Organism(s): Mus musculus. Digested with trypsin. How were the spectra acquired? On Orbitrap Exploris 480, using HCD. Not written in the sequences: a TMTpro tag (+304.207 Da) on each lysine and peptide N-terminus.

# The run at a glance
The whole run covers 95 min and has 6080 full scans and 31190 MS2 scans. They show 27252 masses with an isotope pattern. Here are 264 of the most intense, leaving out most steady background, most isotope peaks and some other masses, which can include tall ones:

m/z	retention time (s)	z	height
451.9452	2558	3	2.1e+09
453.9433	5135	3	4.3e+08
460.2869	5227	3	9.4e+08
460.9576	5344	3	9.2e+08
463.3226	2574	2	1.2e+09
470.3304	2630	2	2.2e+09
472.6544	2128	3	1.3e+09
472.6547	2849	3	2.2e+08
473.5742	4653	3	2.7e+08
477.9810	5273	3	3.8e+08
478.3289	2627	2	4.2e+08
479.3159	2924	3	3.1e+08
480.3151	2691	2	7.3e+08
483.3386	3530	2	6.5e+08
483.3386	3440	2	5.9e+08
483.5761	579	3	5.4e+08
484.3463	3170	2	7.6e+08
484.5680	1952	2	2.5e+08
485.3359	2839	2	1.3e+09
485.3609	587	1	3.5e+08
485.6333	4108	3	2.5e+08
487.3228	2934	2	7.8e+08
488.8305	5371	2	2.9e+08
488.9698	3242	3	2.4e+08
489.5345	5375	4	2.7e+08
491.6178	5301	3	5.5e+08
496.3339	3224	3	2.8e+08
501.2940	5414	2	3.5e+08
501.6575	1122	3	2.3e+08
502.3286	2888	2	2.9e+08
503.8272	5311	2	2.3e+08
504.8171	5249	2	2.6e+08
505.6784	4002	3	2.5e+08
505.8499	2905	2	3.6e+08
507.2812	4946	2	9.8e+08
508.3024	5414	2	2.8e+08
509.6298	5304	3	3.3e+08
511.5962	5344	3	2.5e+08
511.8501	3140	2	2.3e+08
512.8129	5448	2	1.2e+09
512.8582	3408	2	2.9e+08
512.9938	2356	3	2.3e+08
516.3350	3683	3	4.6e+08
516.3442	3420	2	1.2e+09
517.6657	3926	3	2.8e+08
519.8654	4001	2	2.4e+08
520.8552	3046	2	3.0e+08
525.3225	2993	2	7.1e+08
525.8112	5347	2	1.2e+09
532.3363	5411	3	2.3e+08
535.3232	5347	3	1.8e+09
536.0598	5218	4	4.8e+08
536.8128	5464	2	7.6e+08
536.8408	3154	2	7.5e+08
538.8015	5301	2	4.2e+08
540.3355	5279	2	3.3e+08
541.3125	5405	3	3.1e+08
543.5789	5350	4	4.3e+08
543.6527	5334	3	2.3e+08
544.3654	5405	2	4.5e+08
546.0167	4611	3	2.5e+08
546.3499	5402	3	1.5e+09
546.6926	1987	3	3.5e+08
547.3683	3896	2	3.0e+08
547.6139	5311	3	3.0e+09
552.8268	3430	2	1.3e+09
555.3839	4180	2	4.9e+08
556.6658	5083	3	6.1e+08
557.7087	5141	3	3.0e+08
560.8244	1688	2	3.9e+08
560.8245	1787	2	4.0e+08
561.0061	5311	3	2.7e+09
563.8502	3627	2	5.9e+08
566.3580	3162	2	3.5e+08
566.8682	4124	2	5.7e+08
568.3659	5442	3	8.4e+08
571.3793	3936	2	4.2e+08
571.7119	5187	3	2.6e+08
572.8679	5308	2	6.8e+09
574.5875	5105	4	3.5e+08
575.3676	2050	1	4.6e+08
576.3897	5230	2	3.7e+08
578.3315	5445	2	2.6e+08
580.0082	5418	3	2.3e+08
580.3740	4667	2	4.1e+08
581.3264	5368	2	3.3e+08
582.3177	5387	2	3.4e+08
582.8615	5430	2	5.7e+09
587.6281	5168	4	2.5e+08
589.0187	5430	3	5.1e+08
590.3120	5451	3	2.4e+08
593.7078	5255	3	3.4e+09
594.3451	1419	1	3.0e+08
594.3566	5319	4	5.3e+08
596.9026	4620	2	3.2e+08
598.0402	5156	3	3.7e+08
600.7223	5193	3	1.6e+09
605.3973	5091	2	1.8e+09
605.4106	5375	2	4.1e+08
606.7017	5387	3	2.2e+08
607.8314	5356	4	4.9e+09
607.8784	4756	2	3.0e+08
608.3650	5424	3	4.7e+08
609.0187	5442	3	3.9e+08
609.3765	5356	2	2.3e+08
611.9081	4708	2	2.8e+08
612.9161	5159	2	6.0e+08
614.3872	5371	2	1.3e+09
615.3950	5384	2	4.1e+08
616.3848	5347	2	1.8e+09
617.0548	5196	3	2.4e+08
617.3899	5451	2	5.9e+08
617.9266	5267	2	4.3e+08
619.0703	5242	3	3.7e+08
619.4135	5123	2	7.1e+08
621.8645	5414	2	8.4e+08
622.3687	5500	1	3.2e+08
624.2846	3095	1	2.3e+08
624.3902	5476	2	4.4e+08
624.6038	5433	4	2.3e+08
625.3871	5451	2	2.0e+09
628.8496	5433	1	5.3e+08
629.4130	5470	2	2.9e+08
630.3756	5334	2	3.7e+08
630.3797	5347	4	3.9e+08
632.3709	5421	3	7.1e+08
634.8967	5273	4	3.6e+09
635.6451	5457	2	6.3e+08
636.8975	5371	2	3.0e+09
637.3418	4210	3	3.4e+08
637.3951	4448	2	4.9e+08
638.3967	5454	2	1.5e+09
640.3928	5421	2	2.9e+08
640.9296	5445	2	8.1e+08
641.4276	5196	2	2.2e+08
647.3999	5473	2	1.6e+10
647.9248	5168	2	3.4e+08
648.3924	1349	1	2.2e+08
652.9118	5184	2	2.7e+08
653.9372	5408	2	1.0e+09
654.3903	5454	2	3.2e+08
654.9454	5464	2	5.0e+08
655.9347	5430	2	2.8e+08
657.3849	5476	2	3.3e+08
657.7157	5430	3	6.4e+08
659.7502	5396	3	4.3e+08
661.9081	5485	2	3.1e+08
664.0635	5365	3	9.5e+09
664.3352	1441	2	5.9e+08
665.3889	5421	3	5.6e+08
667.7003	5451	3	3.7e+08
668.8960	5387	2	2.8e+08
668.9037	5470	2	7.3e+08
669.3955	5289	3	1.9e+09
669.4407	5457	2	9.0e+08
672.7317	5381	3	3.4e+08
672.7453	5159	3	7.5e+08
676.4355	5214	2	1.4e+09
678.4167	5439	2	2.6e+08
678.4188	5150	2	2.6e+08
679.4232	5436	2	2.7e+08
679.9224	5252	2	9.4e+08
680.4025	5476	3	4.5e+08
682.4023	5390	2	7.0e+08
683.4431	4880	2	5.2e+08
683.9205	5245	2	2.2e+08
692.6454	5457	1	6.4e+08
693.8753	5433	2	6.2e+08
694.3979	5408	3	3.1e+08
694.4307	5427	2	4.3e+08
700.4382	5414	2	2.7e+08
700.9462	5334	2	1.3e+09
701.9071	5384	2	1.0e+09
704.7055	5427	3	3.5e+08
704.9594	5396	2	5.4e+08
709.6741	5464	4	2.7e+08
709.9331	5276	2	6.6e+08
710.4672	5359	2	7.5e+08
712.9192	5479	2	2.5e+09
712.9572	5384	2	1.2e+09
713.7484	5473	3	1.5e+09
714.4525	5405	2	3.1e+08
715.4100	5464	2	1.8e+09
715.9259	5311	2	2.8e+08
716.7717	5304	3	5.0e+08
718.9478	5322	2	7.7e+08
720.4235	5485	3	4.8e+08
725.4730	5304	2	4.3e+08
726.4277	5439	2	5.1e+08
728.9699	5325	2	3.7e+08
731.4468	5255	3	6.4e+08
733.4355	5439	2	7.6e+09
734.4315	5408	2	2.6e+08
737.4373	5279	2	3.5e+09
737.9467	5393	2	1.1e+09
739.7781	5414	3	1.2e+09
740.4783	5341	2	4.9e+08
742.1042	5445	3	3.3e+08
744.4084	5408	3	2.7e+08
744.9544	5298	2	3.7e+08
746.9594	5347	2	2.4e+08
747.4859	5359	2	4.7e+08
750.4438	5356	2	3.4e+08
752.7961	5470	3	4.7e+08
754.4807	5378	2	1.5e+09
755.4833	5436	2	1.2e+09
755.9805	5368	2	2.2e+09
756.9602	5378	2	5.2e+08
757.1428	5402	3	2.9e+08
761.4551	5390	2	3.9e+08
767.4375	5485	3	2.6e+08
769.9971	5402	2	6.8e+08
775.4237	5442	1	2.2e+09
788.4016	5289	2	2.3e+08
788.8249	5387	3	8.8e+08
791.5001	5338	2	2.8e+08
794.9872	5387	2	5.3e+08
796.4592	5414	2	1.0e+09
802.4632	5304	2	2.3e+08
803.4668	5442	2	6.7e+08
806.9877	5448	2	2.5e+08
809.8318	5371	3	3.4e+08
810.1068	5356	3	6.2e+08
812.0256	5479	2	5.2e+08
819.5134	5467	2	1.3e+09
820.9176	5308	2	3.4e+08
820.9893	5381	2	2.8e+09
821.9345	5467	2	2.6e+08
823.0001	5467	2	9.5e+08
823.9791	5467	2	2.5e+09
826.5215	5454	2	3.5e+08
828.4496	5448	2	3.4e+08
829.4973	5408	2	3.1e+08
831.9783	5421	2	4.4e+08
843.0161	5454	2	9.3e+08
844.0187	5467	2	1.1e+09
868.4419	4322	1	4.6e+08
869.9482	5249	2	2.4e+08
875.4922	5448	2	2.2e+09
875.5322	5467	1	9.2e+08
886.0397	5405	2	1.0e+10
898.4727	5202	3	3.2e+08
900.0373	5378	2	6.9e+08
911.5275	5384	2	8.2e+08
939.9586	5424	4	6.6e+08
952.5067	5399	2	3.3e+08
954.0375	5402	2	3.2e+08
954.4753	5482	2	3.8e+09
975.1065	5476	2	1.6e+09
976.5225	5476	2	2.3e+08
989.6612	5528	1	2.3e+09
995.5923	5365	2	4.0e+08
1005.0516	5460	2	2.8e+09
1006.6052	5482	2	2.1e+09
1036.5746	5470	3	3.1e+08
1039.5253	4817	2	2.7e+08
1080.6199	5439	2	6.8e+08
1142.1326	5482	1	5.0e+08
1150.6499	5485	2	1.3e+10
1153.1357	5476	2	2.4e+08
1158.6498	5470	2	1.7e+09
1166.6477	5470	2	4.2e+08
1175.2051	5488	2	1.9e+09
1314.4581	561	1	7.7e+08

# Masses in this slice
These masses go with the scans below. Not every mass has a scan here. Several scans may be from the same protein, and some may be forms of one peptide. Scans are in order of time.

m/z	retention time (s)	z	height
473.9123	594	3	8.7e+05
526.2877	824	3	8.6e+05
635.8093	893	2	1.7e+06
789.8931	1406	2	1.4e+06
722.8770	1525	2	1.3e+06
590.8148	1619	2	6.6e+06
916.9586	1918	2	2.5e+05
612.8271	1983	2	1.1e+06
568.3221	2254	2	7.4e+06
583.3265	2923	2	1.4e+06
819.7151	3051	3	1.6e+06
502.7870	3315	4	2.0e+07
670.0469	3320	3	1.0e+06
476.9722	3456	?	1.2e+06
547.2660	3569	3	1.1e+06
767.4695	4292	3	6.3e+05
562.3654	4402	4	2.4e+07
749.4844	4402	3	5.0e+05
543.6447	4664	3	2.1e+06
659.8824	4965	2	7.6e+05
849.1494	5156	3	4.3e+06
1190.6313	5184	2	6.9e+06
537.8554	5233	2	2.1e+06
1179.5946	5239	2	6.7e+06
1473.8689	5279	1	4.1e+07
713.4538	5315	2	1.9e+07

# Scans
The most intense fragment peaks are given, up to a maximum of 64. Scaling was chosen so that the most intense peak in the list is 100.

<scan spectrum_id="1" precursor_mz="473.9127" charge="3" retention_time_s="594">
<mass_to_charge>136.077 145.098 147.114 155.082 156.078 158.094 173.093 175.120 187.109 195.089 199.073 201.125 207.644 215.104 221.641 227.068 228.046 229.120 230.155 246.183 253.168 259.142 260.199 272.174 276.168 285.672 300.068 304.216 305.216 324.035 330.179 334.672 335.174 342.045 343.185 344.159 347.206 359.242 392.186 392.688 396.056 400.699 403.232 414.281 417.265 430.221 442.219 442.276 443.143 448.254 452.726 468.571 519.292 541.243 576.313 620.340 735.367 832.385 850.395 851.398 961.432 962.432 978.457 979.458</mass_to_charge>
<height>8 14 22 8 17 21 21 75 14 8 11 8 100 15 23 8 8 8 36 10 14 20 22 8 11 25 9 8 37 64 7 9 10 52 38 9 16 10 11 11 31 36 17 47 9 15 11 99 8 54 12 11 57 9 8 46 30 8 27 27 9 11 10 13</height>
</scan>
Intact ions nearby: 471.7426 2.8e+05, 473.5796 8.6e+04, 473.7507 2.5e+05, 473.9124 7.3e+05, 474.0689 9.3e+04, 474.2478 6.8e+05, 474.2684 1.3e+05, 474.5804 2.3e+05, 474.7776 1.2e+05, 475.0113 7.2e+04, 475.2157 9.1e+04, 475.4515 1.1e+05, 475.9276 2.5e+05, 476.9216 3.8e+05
Rank 1: HQDDTATATR [99%]
Peak identities:
y1 175.12
y2 276.17
y3 347.21
y4 448.25
y5 519.29
y6 620.34
y7 735.37
y8 850.40
y9 978.46
b1 442.28
b1 2+ 221.64
b2 2+ 285.67
b3 2+ 343.19
b4 2+ 400.70
y1-NH3 158.09
y2-NH3 259.14
y3-NH3 330.18
y8-H2O 832.39
y9-NH3 961.43
b3-NH3 2+ 334.67
b4-NH3 2+ 392.19
b5-H2O 2+ 442.22
a1 414.28
TA-CO internal 145.10
TA-H2O internal 155.08
TA internal 173.09
whole tag 305.22
y8 iso1 851.40

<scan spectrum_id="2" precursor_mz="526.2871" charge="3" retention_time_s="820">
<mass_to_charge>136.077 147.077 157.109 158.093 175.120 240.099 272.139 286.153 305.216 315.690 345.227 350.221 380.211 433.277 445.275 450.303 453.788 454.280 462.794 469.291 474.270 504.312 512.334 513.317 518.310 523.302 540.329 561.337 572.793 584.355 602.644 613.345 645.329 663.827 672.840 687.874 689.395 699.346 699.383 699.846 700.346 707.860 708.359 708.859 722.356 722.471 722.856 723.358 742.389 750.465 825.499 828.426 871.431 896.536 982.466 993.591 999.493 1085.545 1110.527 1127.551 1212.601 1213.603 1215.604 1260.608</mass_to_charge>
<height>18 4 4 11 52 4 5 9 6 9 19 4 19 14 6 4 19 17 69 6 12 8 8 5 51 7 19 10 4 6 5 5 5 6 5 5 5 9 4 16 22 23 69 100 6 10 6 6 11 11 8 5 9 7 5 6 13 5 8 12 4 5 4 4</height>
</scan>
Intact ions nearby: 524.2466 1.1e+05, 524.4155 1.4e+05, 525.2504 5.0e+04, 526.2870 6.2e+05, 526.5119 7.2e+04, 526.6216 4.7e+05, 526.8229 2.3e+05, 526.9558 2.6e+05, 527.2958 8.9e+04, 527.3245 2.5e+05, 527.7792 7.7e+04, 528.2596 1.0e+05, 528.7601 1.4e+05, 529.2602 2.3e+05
Rank 1: QQQEEREGLR [99%]
Peak identities:
y1 175.12
y3 345.23
y4 474.27
y5 2+ 315.69
y6 2+ 380.21
y9 2+ 572.79
b1 433.28
b2 561.34
b3 689.40
b8 2+ 645.33
y1-H2O 157.11
y1-NH3 158.09
y5-NH3 613.35
y6-NH3 742.39
y7-NH3 871.43
y8-NH3 999.49
y9-NH3 1127.55
b7-NH3 1215.60
whole tag 305.22

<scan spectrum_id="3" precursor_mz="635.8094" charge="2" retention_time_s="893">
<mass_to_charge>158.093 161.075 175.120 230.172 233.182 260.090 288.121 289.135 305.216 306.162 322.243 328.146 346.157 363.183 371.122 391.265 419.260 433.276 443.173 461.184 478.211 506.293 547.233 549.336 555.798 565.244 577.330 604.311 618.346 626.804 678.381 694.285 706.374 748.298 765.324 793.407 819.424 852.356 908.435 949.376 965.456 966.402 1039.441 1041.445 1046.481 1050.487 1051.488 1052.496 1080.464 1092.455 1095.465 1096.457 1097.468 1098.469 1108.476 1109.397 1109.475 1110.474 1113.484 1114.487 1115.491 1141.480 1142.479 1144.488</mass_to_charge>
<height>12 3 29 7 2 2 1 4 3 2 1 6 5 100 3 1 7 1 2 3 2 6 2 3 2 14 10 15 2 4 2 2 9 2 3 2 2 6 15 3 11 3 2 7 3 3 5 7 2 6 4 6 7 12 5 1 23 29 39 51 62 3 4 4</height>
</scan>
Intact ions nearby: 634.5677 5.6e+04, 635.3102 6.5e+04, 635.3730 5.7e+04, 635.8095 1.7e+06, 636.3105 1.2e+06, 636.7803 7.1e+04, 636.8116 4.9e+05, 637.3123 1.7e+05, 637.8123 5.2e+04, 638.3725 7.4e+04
Rank 1: NSAESDGMR [99%]
Peak identities:
y1 175.12
y2 306.16
y3 363.18
y4 478.21
y5 565.24
y6 694.29
y7 765.32
y8 852.36
b1 419.26
b2 506.29
b3 577.33
b4 706.37
b5 793.41
b6 908.44
b7 965.46
y1-NH3 158.09
y2-NH3 289.14
y3-NH3 346.16
y4-NH3 461.18
y5-H2O 547.23
y7-NH3 748.30
a1 391.27
a3 549.34
a4 678.38
prec-H2O 2+ 626.80
SDG internal 260.09
SAE internal 288.12
whole tag 305.22

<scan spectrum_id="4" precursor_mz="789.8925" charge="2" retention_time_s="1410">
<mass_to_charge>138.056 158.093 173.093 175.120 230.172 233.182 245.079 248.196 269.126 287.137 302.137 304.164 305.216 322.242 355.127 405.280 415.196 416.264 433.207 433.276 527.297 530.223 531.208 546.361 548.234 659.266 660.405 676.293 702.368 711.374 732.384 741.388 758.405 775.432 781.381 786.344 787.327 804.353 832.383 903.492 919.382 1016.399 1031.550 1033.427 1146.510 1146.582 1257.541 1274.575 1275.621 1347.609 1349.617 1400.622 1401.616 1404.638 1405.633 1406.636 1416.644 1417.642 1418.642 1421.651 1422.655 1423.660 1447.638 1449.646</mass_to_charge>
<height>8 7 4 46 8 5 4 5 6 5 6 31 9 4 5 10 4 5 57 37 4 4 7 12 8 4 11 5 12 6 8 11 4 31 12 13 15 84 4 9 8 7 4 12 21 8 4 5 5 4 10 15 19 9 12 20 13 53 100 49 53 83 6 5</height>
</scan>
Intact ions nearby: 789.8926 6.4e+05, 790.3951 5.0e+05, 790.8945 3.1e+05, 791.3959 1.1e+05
Rank 1: QLNDQQDEER [99%]
Peak identities:
y1 175.12
y2 304.16
y3 433.21
y4 548.23
y5 676.29
y6 804.35
y7 919.38
y8 1033.43
y9 1146.51
b1 433.28
b2 546.36
b3 660.41
b4 775.43
b5 903.49
b6 1031.55
b7 1146.58
b8 1275.62
y1-NH3 158.09
y2-NH3 287.14
y3-H2O 415.20
y4-H2O 530.22
y4-NH3 531.21
y5-NH3 659.27
y6-H2O 786.34
y6-NH3 787.33
y8-NH3 1016.40
b4-NH3 758.41
a1 405.28
prec-NH3 2+ 781.38
DE internal 245.08
whole tag 305.22

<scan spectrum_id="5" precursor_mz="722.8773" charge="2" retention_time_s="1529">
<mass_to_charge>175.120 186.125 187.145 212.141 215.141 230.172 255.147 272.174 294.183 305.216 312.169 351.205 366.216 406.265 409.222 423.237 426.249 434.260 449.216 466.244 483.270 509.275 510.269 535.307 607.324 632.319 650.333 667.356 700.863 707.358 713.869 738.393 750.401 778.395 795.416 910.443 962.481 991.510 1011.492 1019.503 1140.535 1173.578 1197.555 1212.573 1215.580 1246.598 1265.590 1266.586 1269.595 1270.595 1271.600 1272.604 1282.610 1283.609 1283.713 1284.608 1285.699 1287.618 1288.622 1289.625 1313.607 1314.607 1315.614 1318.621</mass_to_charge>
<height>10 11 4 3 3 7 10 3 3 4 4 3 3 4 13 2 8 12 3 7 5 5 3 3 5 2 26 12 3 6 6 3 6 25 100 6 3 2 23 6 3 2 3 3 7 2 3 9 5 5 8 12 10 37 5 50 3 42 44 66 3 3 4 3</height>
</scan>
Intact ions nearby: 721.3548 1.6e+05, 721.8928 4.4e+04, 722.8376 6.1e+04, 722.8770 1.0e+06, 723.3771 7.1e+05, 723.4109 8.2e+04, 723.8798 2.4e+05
Rank 1: ETDGAPSGPGPR [99%]
Peak identities:
y1 175.12
y2 272.17
y4 426.25
y5 483.27
y7 667.36
y8 738.39
y9 795.42
y10 910.44
y11 1011.49
b1 434.26
b2 535.31
b3 650.33
b4 707.36
b5 778.40
b7 962.48
b8 1019.50
b10 1173.58
y2-NH3 255.15
y3-NH3 312.17
y4-NH3 409.22
y5-NH3 466.24
b3-H2O 632.32
a1 406.27
a5 750.40
a8 991.51
prec-H2O 2+ 713.87
whole tag 305.22

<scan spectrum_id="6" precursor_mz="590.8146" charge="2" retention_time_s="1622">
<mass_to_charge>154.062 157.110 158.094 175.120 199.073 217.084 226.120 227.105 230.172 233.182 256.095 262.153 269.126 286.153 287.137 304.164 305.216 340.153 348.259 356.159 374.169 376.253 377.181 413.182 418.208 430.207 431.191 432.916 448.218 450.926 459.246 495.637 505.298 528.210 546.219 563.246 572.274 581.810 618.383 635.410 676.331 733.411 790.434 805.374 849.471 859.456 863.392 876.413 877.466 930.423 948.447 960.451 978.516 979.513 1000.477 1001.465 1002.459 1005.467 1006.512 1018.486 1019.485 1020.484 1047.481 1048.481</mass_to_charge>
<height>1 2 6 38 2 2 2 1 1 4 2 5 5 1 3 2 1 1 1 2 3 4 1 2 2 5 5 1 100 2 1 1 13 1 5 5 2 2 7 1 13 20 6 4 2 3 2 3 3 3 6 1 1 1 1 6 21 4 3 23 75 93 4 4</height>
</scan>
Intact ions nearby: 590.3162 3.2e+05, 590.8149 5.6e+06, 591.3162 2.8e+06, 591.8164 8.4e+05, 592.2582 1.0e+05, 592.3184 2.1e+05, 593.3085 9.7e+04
Rank 1: AELDGSER [99%]
Peak identities:
y1 175.12
y2 304.16
y4 448.22
y5 563.25
y6 676.33
y7 805.37
b1 376.25
b2 505.30
b3 618.38
b4 733.41
b5 790.43
b6 877.47
b7 1006.51
y1-H2O 157.11
y1-NH3 158.09
y2-H2O 286.15
y2-NH3 287.14
y3-NH3 374.17
y4-H2O 430.21
y4-NH3 431.19
y5-NH3 546.22
b6-H2O 859.46
a1 348.26
a6 849.47
a7 978.52
prec-H2O 2+ 581.81
SE-H2O internal 199.07
SE internal 217.08
whole tag 305.22
a7 iso1 979.51

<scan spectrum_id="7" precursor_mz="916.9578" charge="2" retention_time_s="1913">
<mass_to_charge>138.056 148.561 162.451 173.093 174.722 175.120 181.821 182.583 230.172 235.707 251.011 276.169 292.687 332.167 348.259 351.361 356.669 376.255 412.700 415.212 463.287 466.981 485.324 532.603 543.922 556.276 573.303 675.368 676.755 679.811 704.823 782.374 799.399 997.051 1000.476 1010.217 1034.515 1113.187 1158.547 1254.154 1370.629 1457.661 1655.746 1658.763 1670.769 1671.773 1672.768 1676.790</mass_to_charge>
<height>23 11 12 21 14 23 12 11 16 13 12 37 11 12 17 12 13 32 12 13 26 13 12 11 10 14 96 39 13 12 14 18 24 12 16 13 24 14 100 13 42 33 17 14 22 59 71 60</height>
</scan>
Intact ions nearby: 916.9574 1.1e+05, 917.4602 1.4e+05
Rank 1: ASPDASSNPEPAETR [99%]
Peak identities:
y1 175.12
y2 276.17
y5 573.30
y7 799.40
y9 1000.48
y11 1158.55
y13 1370.63
y14 1457.66
b1 376.26
b2 463.29
b4 675.37
b8 1034.52
y5-NH3 556.28
y7-NH3 782.37
a1 348.26

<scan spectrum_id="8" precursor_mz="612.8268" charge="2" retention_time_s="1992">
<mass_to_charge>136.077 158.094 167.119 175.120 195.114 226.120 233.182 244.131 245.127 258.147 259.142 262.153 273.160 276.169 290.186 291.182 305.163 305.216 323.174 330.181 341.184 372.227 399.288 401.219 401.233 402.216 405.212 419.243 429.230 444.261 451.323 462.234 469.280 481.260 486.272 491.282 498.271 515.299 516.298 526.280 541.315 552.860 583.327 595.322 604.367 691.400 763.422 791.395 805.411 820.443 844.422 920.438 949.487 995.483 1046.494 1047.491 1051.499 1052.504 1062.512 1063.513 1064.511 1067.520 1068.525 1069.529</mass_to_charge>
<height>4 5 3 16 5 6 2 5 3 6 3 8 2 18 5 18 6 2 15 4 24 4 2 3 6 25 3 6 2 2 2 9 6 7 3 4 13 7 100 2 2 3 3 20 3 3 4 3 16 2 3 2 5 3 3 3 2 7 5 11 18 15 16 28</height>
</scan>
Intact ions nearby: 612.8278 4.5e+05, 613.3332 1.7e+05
Rank 1: DALSEETR [90%]
Peak identities:
y1 175.12
y2 276.17
y3 405.21
y7 805.41
b2 491.28
b3 604.37
b4 691.40
b5 820.44
b6 949.49
y1-NH3 158.09
y2-NH3 259.14
whole tag 305.22

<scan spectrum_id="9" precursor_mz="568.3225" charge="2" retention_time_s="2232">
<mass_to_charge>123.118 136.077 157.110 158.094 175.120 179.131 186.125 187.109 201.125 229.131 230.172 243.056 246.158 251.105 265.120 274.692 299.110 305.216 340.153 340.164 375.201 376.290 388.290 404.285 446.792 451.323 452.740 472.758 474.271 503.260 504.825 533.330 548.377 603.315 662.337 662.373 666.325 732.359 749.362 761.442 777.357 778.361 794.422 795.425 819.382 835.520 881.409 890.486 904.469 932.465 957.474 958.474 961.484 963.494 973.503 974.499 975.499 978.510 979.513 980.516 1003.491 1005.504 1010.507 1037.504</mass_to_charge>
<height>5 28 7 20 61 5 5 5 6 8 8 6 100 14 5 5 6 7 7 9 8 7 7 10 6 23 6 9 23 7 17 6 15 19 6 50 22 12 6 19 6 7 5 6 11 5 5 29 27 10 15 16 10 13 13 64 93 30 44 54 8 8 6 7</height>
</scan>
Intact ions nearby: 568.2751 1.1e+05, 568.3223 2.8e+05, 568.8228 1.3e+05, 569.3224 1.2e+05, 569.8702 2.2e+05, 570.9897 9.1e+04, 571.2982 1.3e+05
Rank 1: VEEVEAR [98%]
Peak identities:
y1 175.12
y2 246.16
y3 375.20
y4 474.27
y5 603.32
y6 732.36
b1 404.29
b2 533.33
b3 662.37
b4 761.44
b5 890.49
y1-H2O 157.11
y1-NH3 158.09
y2-NH3 229.13
a1 376.29
whole tag 305.22

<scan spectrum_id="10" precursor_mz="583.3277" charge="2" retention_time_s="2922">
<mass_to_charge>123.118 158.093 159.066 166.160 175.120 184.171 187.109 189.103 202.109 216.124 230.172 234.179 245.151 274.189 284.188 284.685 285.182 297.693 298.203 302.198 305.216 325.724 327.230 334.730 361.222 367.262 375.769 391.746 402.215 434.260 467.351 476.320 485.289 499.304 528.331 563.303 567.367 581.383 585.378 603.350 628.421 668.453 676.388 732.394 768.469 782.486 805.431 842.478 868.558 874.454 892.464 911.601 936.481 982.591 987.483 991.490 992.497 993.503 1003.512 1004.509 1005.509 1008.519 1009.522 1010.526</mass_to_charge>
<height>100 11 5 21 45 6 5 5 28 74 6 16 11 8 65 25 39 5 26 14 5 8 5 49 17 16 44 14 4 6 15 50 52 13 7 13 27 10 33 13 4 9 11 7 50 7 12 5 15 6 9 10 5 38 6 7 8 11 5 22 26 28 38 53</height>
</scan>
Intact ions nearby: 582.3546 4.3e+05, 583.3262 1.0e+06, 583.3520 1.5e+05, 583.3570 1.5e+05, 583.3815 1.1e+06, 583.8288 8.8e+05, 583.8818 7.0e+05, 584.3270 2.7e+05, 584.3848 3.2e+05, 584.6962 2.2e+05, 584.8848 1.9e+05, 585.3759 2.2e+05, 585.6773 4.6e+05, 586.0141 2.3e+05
Rank 1: EELESVR [90%]
Peak identities:
y1 175.12
y2 274.19
y3 361.22
y5 603.35
y6 732.39
b1 434.26
b2 563.30
b3 676.39
b4 805.43
b5 892.46
y1-NH3 158.09
b5-H2O 874.45
whole tag 305.22

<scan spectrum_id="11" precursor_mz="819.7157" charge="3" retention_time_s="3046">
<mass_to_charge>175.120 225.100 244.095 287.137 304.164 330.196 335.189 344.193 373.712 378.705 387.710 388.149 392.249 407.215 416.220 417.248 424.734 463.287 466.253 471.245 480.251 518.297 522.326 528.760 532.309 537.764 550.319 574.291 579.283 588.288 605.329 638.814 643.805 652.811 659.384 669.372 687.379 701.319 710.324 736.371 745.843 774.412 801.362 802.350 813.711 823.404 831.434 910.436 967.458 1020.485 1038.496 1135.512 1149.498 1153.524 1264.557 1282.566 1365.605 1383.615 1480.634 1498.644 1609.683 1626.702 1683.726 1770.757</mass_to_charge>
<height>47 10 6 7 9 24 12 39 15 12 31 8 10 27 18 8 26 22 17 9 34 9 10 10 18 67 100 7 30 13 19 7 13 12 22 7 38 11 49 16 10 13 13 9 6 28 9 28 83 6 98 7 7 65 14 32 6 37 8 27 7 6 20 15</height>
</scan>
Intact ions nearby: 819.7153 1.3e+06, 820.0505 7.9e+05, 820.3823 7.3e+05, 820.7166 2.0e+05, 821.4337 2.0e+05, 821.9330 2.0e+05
Rank 1: SASHSGQDTEDAGSSMSTLER [99%]
Peak identities:
y1 175.12
y2 304.16
y3 417.25
y4 518.30
y5 605.33
y6 736.37
y7 823.40
y8 910.44
y9 967.46
y10 1038.50
y11 1153.52
y12 1282.57
y13 1383.62
y14 1498.64
y15 1626.70
y16 1683.73
y17 1770.76
b1 392.25
b2 463.29
b3 550.32
b4 687.38
b4 2+ 344.19
b5 774.41
b5 2+ 387.71
b6 831.43
b6 2+ 416.22
b7 2+ 480.25
b8 2+ 537.76
b9 2+ 588.29
b10 2+ 652.81
b11 2+ 710.32
b12 2+ 745.84
y2-NH3 287.14
y10-H2O 1020.49
y11-H2O 1135.51
y12-H2O 1264.56
y13-H2O 1365.61
y14-H2O 1480.63
y15-NH3 1609.68
b3-H2O 532.31
b4-H2O 669.37
b4-H2O 2+ 335.19
b5-H2O 2+ 378.71
b6-H2O 2+ 407.22
b7-H2O 2+ 471.25
b8-H2O 2+ 528.76
b9-H2O 2+ 579.28
b10-H2O 2+ 643.81
b11-H2O 2+ 701.32
a3 522.33
a4 659.38
prec-H2O 3+ 813.71
SH internal 225.10
QD internal 244.10
SGQD internal 388.15

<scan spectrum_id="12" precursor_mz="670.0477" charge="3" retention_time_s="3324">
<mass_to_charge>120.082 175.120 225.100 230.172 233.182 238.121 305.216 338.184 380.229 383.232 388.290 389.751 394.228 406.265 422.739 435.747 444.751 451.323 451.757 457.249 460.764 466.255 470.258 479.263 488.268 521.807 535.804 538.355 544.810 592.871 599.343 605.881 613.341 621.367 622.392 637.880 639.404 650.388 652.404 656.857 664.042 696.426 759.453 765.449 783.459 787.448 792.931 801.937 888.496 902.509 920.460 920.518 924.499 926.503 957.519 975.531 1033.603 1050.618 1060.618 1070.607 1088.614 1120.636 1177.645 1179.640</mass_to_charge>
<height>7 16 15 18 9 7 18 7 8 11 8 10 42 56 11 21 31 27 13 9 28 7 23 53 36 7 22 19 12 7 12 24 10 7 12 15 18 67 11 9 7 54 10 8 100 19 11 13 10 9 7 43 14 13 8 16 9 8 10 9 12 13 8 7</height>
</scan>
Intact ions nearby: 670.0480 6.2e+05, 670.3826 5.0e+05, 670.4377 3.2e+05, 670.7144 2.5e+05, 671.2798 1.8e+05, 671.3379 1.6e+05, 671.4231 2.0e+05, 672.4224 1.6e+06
Rank 1: TPFHTSLHSGTSK [99%]
Peak identities:
y1 451.32
y2 538.36
y3 639.40
y4 696.43
y5 783.46
y6 920.52
y6 2+ 460.76
y7 1033.60
y8 1120.64
y12 2+ 801.94
b1 406.27
b3 650.39
b4 787.45
b4 2+ 394.23
b5 888.50
b5 2+ 444.75
b6 975.53
b6 2+ 488.27
b7 1088.61
b7 2+ 544.81
b8 2+ 613.34
b9 2+ 656.86
y5-H2O 765.45
y5-H2O 2+ 383.23
y6-H2O 902.51
y6-H2O 2+ 451.76
y12-H2O 2+ 792.93
b5-H2O 2+ 435.75
b6-H2O 957.52
b6-H2O 2+ 479.26
b7-H2O 1070.61
b7-H2O 2+ 535.80
a3 622.39
a4 759.45
a7 1060.62
prec-H2O 3+ 664.04
HS internal 225.10
SLH internal 338.18
F immonium 120.08
whole tag 305.22

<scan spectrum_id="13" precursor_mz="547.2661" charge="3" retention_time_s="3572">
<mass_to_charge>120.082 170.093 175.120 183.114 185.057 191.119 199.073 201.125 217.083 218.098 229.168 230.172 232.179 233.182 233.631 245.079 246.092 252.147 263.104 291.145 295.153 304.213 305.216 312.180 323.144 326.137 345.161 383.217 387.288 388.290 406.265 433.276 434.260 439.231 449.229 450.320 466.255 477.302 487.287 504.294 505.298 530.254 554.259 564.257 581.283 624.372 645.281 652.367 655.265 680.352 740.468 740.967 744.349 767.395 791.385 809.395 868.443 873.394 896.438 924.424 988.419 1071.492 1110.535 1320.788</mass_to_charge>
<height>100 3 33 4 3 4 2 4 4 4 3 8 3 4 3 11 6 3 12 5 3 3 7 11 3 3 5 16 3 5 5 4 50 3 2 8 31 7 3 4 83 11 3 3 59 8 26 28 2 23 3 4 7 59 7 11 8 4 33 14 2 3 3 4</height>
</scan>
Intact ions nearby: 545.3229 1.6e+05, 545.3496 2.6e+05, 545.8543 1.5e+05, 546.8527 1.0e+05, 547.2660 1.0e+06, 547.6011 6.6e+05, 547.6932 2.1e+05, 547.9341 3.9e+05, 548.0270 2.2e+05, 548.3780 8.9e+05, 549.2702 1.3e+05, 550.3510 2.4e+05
Rank 1: EAFDEVDM(+15.99)AHR [99%]
Peak identities:
y1 175.12
y2 312.18
y3 383.22
y4 530.25
y5 645.28
y5 2+ 323.14
y6 744.35
y7 873.39
y8 988.42
b1 434.26
b2 505.30
b3 652.37
b4 767.40
b5 896.44
b7 1110.54
y2-NH3 295.15
y4-CH4SO 466.26
y5-CH4SO 581.28
y5-CH4SO 2+ 291.15
y6-CH4SO 680.35
y7-CH4SO 809.40
y8-CH4SO 924.42
y9-CH4SO 1071.49
b2-H2O 487.29
a1 406.27
a2 477.30
a3 624.37
a5 868.44
DE-CO internal 217.08
DE internal 245.08
FD internal 263.10
F immonium 120.08
whole tag 305.22

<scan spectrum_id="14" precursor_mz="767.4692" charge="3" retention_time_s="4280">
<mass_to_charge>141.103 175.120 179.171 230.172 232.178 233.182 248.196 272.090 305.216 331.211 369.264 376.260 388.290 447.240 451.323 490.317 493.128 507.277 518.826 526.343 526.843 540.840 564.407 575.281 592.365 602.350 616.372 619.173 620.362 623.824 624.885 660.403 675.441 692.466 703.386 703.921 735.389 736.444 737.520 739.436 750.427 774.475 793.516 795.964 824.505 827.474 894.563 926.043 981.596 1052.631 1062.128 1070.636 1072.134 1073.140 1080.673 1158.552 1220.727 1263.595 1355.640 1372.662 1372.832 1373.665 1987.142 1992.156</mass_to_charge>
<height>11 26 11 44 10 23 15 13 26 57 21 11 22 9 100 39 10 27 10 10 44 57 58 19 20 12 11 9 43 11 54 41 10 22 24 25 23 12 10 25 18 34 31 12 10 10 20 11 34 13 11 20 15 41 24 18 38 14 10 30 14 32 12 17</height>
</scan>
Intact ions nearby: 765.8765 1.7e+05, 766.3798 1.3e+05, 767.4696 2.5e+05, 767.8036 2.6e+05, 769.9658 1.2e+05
Rank 1: KQNTPAASTTQLK [99%]
Peak identities:
y1 451.32
y2 564.41
y3 692.47
y4 793.52
y5 894.56
y6 981.60
y7 1052.63
y9 1220.73
b1 737.52
b1 2+ 369.26
b3 2+ 490.32
b4 1080.67
b4 2+ 540.84
b6 2+ 624.89
b7 2+ 660.40
b8 2+ 703.92
y3-NH3 675.44
y9-NH3 2+ 602.35
b6-NH3 2+ 616.37
b10-H2O 2+ 795.96
whole tag 305.22

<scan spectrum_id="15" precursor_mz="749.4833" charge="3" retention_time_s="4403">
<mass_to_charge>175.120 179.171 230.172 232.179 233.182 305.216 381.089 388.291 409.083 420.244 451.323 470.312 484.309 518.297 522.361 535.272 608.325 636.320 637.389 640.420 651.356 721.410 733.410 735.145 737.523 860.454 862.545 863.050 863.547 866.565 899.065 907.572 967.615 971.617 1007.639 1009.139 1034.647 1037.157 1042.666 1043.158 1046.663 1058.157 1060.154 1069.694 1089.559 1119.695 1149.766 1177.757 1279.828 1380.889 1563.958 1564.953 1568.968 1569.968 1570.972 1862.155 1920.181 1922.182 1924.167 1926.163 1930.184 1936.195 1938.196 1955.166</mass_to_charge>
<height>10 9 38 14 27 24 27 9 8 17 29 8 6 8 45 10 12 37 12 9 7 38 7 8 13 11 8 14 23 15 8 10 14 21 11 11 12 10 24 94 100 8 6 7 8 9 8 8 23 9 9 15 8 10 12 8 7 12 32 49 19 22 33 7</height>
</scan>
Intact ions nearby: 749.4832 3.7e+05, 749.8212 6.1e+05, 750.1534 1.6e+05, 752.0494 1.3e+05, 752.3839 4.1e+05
Rank 1: KETPLKDAK [99%]
Peak identities:
y1 451.32
y2 522.36
y3 637.39
y4 1069.69
y6 1279.83
y6 2+ 640.42
y7 1380.89
b1 737.52
b2 866.57
b3 967.62
b3 2+ 484.31
b5 1177.76
b7 2+ 863.05
b4-H2O 1046.66
whole tag 305.22
b7 2+ iso1 863.55

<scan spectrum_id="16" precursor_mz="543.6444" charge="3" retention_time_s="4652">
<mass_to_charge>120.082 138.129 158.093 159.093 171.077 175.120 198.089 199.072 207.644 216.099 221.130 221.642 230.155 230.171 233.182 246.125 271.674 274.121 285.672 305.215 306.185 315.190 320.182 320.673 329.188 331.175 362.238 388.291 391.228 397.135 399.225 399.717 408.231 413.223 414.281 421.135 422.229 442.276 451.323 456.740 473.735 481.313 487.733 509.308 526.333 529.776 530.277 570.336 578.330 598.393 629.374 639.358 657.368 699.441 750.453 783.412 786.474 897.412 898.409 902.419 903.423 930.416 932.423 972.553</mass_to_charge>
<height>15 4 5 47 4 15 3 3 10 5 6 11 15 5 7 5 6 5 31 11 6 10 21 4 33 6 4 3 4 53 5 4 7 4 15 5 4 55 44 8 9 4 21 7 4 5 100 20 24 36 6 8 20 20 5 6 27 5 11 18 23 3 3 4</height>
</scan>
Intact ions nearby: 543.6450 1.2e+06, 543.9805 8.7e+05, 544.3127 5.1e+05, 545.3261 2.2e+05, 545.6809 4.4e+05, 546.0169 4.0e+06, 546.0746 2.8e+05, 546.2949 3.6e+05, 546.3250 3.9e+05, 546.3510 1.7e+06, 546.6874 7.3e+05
Rank 1: HQSWSTFK [99%]
Peak identities:
y1 451.32
y2 598.39
y3 699.44
y4 786.47
y5 972.55
b1 442.28
b1 2+ 221.64
b2 570.34
b2 2+ 285.67
b3 657.37
b3 2+ 329.19
b4 2+ 422.23
b3-H2O 639.36
b3-H2O 2+ 320.18
b3-NH3 2+ 320.67
b4-H2O 2+ 413.22
b5-H2O 2+ 456.74
a1 414.28
a3 629.37
QS-H2O internal 198.09
QS internal 216.10
SW-CO internal 246.13
SW internal 274.12
F immonium 120.08
W immonium 159.09
whole tag 305.22

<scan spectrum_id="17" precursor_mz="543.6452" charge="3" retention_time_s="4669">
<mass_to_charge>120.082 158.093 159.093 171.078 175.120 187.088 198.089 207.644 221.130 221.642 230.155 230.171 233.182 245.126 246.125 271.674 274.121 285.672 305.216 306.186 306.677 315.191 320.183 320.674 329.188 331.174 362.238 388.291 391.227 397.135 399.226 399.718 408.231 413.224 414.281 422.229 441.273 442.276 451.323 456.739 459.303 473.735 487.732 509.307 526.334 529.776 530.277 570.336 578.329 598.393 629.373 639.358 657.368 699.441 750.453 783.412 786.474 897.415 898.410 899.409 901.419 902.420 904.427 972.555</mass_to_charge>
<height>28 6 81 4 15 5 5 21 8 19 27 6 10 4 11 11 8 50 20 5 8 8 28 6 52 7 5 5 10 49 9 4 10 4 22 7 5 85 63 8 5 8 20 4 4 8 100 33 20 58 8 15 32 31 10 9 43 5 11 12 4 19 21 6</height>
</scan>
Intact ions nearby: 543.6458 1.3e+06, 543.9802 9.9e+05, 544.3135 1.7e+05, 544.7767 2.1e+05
Same precursor as scan 16 and at about the same time. The peaks in common include scan 16's b3, b3 2+, b4 2+, y1, y2, y3, y4 and y5.
Rank 1: HQSWSTFK [99%]
Peak identities:
y1 451.32
y2 598.39
y3 699.44
y4 786.47
y5 972.56
b1 442.28
b1 2+ 221.64
b2 570.34
b2 2+ 285.67
b3 657.37
b3 2+ 329.19
b4 2+ 422.23
b3-H2O 639.36
b3-H2O 2+ 320.18
b3-NH3 2+ 320.67
b4-H2O 2+ 413.22
b5-H2O 2+ 456.74
a1 414.28
a3 629.37
SW-CO internal 246.13
SW internal 274.12
F immonium 120.08
W immonium 159.09
whole tag 305.22

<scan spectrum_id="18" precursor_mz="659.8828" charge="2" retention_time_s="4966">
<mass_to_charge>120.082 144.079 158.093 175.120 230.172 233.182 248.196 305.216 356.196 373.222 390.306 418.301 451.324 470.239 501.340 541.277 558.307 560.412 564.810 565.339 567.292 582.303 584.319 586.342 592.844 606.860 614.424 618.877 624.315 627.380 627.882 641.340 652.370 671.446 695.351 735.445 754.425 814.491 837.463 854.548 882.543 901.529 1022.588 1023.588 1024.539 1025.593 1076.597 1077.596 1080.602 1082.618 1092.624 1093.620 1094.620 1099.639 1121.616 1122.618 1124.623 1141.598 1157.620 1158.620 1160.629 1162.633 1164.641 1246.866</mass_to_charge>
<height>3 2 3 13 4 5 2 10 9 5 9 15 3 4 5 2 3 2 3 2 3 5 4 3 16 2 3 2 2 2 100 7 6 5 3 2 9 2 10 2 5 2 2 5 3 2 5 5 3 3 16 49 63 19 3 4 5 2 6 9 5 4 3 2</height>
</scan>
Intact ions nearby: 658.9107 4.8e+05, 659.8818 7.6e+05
Rank 1: LM(+15.99)LGPNPTR [99%]
Peak identities:
y1 175.12
y3 373.22
y5 584.32
y6 641.34
y7 754.43
b1 418.30
b2 565.34
b4 735.45
y1-NH3 158.09
y3-NH3 356.20
y4-NH3 470.24
y5-NH3 567.29
y6-NH3 624.32
y8-CH4SO 837.46
b2-CH4SO 501.34
b3-CH4SO 614.42
b4-CH4SO 671.45
b5-H2O 814.49
b6-CH4SO 882.54
b7-H2O 1025.59
a1 390.31
prec-CH4SO 2+ 627.88
whole tag 305.22

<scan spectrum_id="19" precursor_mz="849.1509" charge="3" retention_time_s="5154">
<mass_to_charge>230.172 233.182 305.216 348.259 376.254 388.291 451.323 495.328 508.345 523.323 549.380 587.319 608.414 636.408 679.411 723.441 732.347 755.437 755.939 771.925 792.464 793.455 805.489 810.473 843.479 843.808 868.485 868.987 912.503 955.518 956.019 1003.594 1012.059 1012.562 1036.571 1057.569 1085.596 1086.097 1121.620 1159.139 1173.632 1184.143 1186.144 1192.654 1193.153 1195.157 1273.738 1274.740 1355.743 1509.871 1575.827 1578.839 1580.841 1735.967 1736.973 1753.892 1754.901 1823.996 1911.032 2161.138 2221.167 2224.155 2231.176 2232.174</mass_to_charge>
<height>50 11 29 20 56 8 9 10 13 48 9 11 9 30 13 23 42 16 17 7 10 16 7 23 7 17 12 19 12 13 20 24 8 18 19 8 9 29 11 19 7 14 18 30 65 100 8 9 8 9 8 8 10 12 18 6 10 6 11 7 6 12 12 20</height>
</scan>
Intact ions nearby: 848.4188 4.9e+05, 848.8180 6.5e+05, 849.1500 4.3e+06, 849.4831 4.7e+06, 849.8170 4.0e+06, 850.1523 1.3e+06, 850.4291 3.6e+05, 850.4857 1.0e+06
Rank 1: AFLSSPEHVNRPINGNGK [99%]
Peak identities:
y1 451.32
y2 508.35
y4 679.41
y5 793.46
y7 1003.59
y9 1273.74
y11 1509.87
y11 2+ 755.44
y13 1735.97
y13 2+ 868.49
y15 2+ 955.52
y16 2+ 1012.06
y17 2+ 1085.60
b1 376.25
b2 523.32
b3 636.41
b4 723.44
b5 810.47
b7 1036.57
b8 1173.63
b8 2+ 587.32
b11 2+ 771.93
b5-H2O 792.46
a1 348.26
a2 495.33
a3 608.41
prec-NH3 3+ 843.48
whole tag 305.22
y11 2+ iso1 755.94
prec-NH3 3+ iso1 843.81
y13 2+ iso1 868.99
y15 2+ iso1 956.02
y16 2+ iso1 1012.56
y9 iso1 1274.74
y13 iso1 1736.97

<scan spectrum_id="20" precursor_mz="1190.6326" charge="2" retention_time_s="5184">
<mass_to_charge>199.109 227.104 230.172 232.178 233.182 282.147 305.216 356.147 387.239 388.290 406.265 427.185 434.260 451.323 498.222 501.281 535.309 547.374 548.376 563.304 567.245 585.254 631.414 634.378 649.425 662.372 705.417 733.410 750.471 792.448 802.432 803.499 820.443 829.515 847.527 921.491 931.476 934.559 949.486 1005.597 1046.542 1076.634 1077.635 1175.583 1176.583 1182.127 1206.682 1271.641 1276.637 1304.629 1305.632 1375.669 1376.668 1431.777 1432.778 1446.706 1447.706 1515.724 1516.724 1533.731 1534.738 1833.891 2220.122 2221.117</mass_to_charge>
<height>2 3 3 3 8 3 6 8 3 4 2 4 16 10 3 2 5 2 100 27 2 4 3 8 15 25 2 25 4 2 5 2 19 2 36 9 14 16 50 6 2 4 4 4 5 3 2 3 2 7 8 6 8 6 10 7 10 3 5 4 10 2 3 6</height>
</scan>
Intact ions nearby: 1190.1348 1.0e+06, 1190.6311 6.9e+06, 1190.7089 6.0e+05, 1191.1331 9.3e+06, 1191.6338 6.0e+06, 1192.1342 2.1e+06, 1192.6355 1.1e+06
Rank 1: EEVASEPEEAASPTTPK [99%]
Peak identities:
y1 451.32
y2 548.38
y3 649.43
y4 750.47
y5 847.53
y6 934.56
y7 1005.60
y8 1076.63
y11 1431.78
b1 434.26
b2 563.30
b3 662.37
b4 733.41
b5 820.44
b6 949.49
b7 1046.54
b8 1175.58
b9 1304.63
b10 1375.67
b11 1446.71
b12 1533.73
y3-H2O 631.41
y5-H2O 829.52
b5-H2O 802.43
b6-H2O 931.48
b12-H2O 1515.72
a1 406.27
a2 535.31
a3 634.38
a4 705.42
a5 792.45
a6 921.49
a9 1276.64
prec-NH3 2+ 1182.13
PT internal 199.11
EP internal 227.10
EPE internal 356.15
PEEA internal 427.19
PEEAA internal 498.22
PEEAAS internal 585.25
whole tag 305.22
y8 iso1 1077.64
b8 iso1 1176.58
b9 iso1 1305.63
b10 iso1 1376.67
y11 iso1 1432.78
b11 iso1 1447.71
b12-H2O iso1 1516.72

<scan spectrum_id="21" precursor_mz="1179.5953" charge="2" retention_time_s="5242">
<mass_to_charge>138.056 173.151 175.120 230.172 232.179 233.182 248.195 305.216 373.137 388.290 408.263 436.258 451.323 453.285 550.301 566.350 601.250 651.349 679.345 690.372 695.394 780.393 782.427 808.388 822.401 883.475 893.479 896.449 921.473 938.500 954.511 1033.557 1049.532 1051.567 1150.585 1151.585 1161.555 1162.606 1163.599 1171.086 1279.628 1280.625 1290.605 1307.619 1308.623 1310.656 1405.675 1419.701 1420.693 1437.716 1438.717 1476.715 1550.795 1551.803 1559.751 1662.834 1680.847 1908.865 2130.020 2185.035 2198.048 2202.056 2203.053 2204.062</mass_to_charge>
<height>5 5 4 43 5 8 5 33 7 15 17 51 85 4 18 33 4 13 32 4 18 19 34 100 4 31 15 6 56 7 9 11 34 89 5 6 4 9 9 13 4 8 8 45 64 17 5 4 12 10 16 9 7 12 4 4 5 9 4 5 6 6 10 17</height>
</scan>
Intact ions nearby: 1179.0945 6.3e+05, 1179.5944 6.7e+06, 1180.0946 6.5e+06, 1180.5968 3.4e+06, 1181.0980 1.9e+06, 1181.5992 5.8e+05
Rank 1: MNEEIQEEPATSEDK [99%]
Peak identities:
y1 451.32
y2 566.35
y3 695.39
y4 782.43
y5 883.48
y6 954.51
y7 1051.57
y10 1437.72
y11 1550.80
b1 436.26
b2 550.30
b3 679.35
b4 808.39
b5 921.47
b6 1049.53
b8 1307.62
y7-H2O 1033.56
y8-H2O 1162.61
y10-H2O 1419.70
y10-NH3 1420.69
b7-NH3 1161.56
a1 408.26
a3 651.35
a4 780.39
a5 893.48
a8 1279.63
prec-NH3 2+ 1171.09
NEE internal 373.14
PATSED internal 601.25
whole tag 305.22
b8 iso1 1308.62
y10 iso1 1438.72
y11 iso1 1551.80

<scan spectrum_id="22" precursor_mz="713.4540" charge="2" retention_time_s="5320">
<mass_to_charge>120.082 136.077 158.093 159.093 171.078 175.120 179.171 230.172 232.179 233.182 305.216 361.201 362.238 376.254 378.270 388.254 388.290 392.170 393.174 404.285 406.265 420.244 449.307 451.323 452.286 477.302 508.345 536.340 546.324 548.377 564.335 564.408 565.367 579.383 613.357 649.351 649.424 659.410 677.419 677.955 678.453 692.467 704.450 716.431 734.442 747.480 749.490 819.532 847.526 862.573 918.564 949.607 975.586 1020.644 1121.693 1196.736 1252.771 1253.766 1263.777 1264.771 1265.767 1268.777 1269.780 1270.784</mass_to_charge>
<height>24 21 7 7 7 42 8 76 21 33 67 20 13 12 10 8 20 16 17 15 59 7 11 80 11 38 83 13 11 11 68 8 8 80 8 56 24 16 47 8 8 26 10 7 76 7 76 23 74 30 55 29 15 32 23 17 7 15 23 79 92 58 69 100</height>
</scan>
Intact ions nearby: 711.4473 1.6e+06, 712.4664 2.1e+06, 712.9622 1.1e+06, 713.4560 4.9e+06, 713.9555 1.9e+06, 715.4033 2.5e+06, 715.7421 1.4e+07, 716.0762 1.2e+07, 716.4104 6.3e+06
Rank 1: TASLGLAGK [99%]
Peak identities:
y1 451.32
y2 508.35
y3 579.38
y4 692.47
y5 749.49
y6 862.57
y7 949.61
y8 1020.64
b1 406.27
b2 477.30
b3 564.34
b4 677.42
b5 734.44
b6 847.53
b7 918.56
b8 975.59
b3-H2O 546.32
b4-H2O 659.41
b5-H2O 716.43
a1 378.27
a2 449.31
a3 536.34
a4 649.42
a6 819.53
prec-H2O 2+ 704.45
whole tag 305.22

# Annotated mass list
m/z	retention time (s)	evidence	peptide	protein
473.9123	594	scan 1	HQDDTATATR	Cc2d1a
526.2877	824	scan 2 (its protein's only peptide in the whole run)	QQQEEREGLR	Ccdc177 (rests on one peptide)
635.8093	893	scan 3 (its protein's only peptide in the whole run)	NSAESDGMR	Xpnpep1 (rests on one peptide)
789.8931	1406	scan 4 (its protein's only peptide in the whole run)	QLNDQQDEER	Ehbp1 (rests on one peptide)
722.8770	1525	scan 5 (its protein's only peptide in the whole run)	ETDGAPSGPGPR	Ccsap (rests on one peptide)
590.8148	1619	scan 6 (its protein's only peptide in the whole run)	AELDGSER	Nid2 (rests on one peptide)
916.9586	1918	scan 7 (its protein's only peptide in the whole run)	ASPDASSNPEPAETR	Bin2 (rests on one peptide)
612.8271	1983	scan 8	DALSEETR	a variant or close relative of Gcc2
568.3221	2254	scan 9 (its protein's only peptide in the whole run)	VEEVEAR	Prkaa2 (rests on one peptide)
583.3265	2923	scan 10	EELESVR	Gcc2
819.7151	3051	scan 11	SASHSGQDTEDAGSSMSTLER	Dcc
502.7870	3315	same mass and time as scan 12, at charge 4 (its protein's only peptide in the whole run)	TPFHTSLHSGTSK	Dmtn (rests on one peptide)
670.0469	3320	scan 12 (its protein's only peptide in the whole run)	TPFHTSLHSGTSK	Dmtn (rests on one peptide)
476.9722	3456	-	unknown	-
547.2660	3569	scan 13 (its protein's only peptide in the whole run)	EAFDEVDM(+15.99)AHR	Adprs (rests on one peptide)
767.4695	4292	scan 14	KQNTPAASTTQLK	Cc2d1a
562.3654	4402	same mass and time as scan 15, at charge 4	KETPLKDAK	Map1b
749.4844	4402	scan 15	KETPLKDAK	Map1b
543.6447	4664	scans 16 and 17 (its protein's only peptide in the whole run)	HQSWSTFK	Adgrb2 (rests on one peptide)
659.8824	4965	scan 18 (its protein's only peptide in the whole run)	LM(+15.99)LGPNPTR	RIKEN cDNA 2410002F23 gene (Q3TE80) (rests on one peptide)
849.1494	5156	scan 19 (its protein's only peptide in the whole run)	AFLSSPEHVNRPINGNGK	Gstp1 (or a close relative) (rests on one peptide)
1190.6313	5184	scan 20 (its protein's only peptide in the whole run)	EEVASEPEEAASPTTPK	Nop56 (rests on one peptide)
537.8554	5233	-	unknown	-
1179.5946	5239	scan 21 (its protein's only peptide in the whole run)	MNEEIQEEPATSEDK	Ank2 (rests on one peptide)
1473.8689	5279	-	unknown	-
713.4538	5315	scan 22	TASLGLAGK	Dcc

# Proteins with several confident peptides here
- Scans 1 and 14: 2 peptides of Coiled-coil and C2 domain-containing protein 1A (Cc2d1a, Q8K1A6). These scans cover residues 269-278 and 445-457 of its 943 residues.
- Scans 8 and 10: 2 peptides of GRIP and coiled-coil domain-containing protein 2 (Gcc2, Q8CHG3) or of its close relatives.
- Scans 11 and 22: 2 peptides of Netrin receptor DCC (Dcc, P70211). These scans cover residues 1202-1222 and 1381-1389 of its 1447 residues.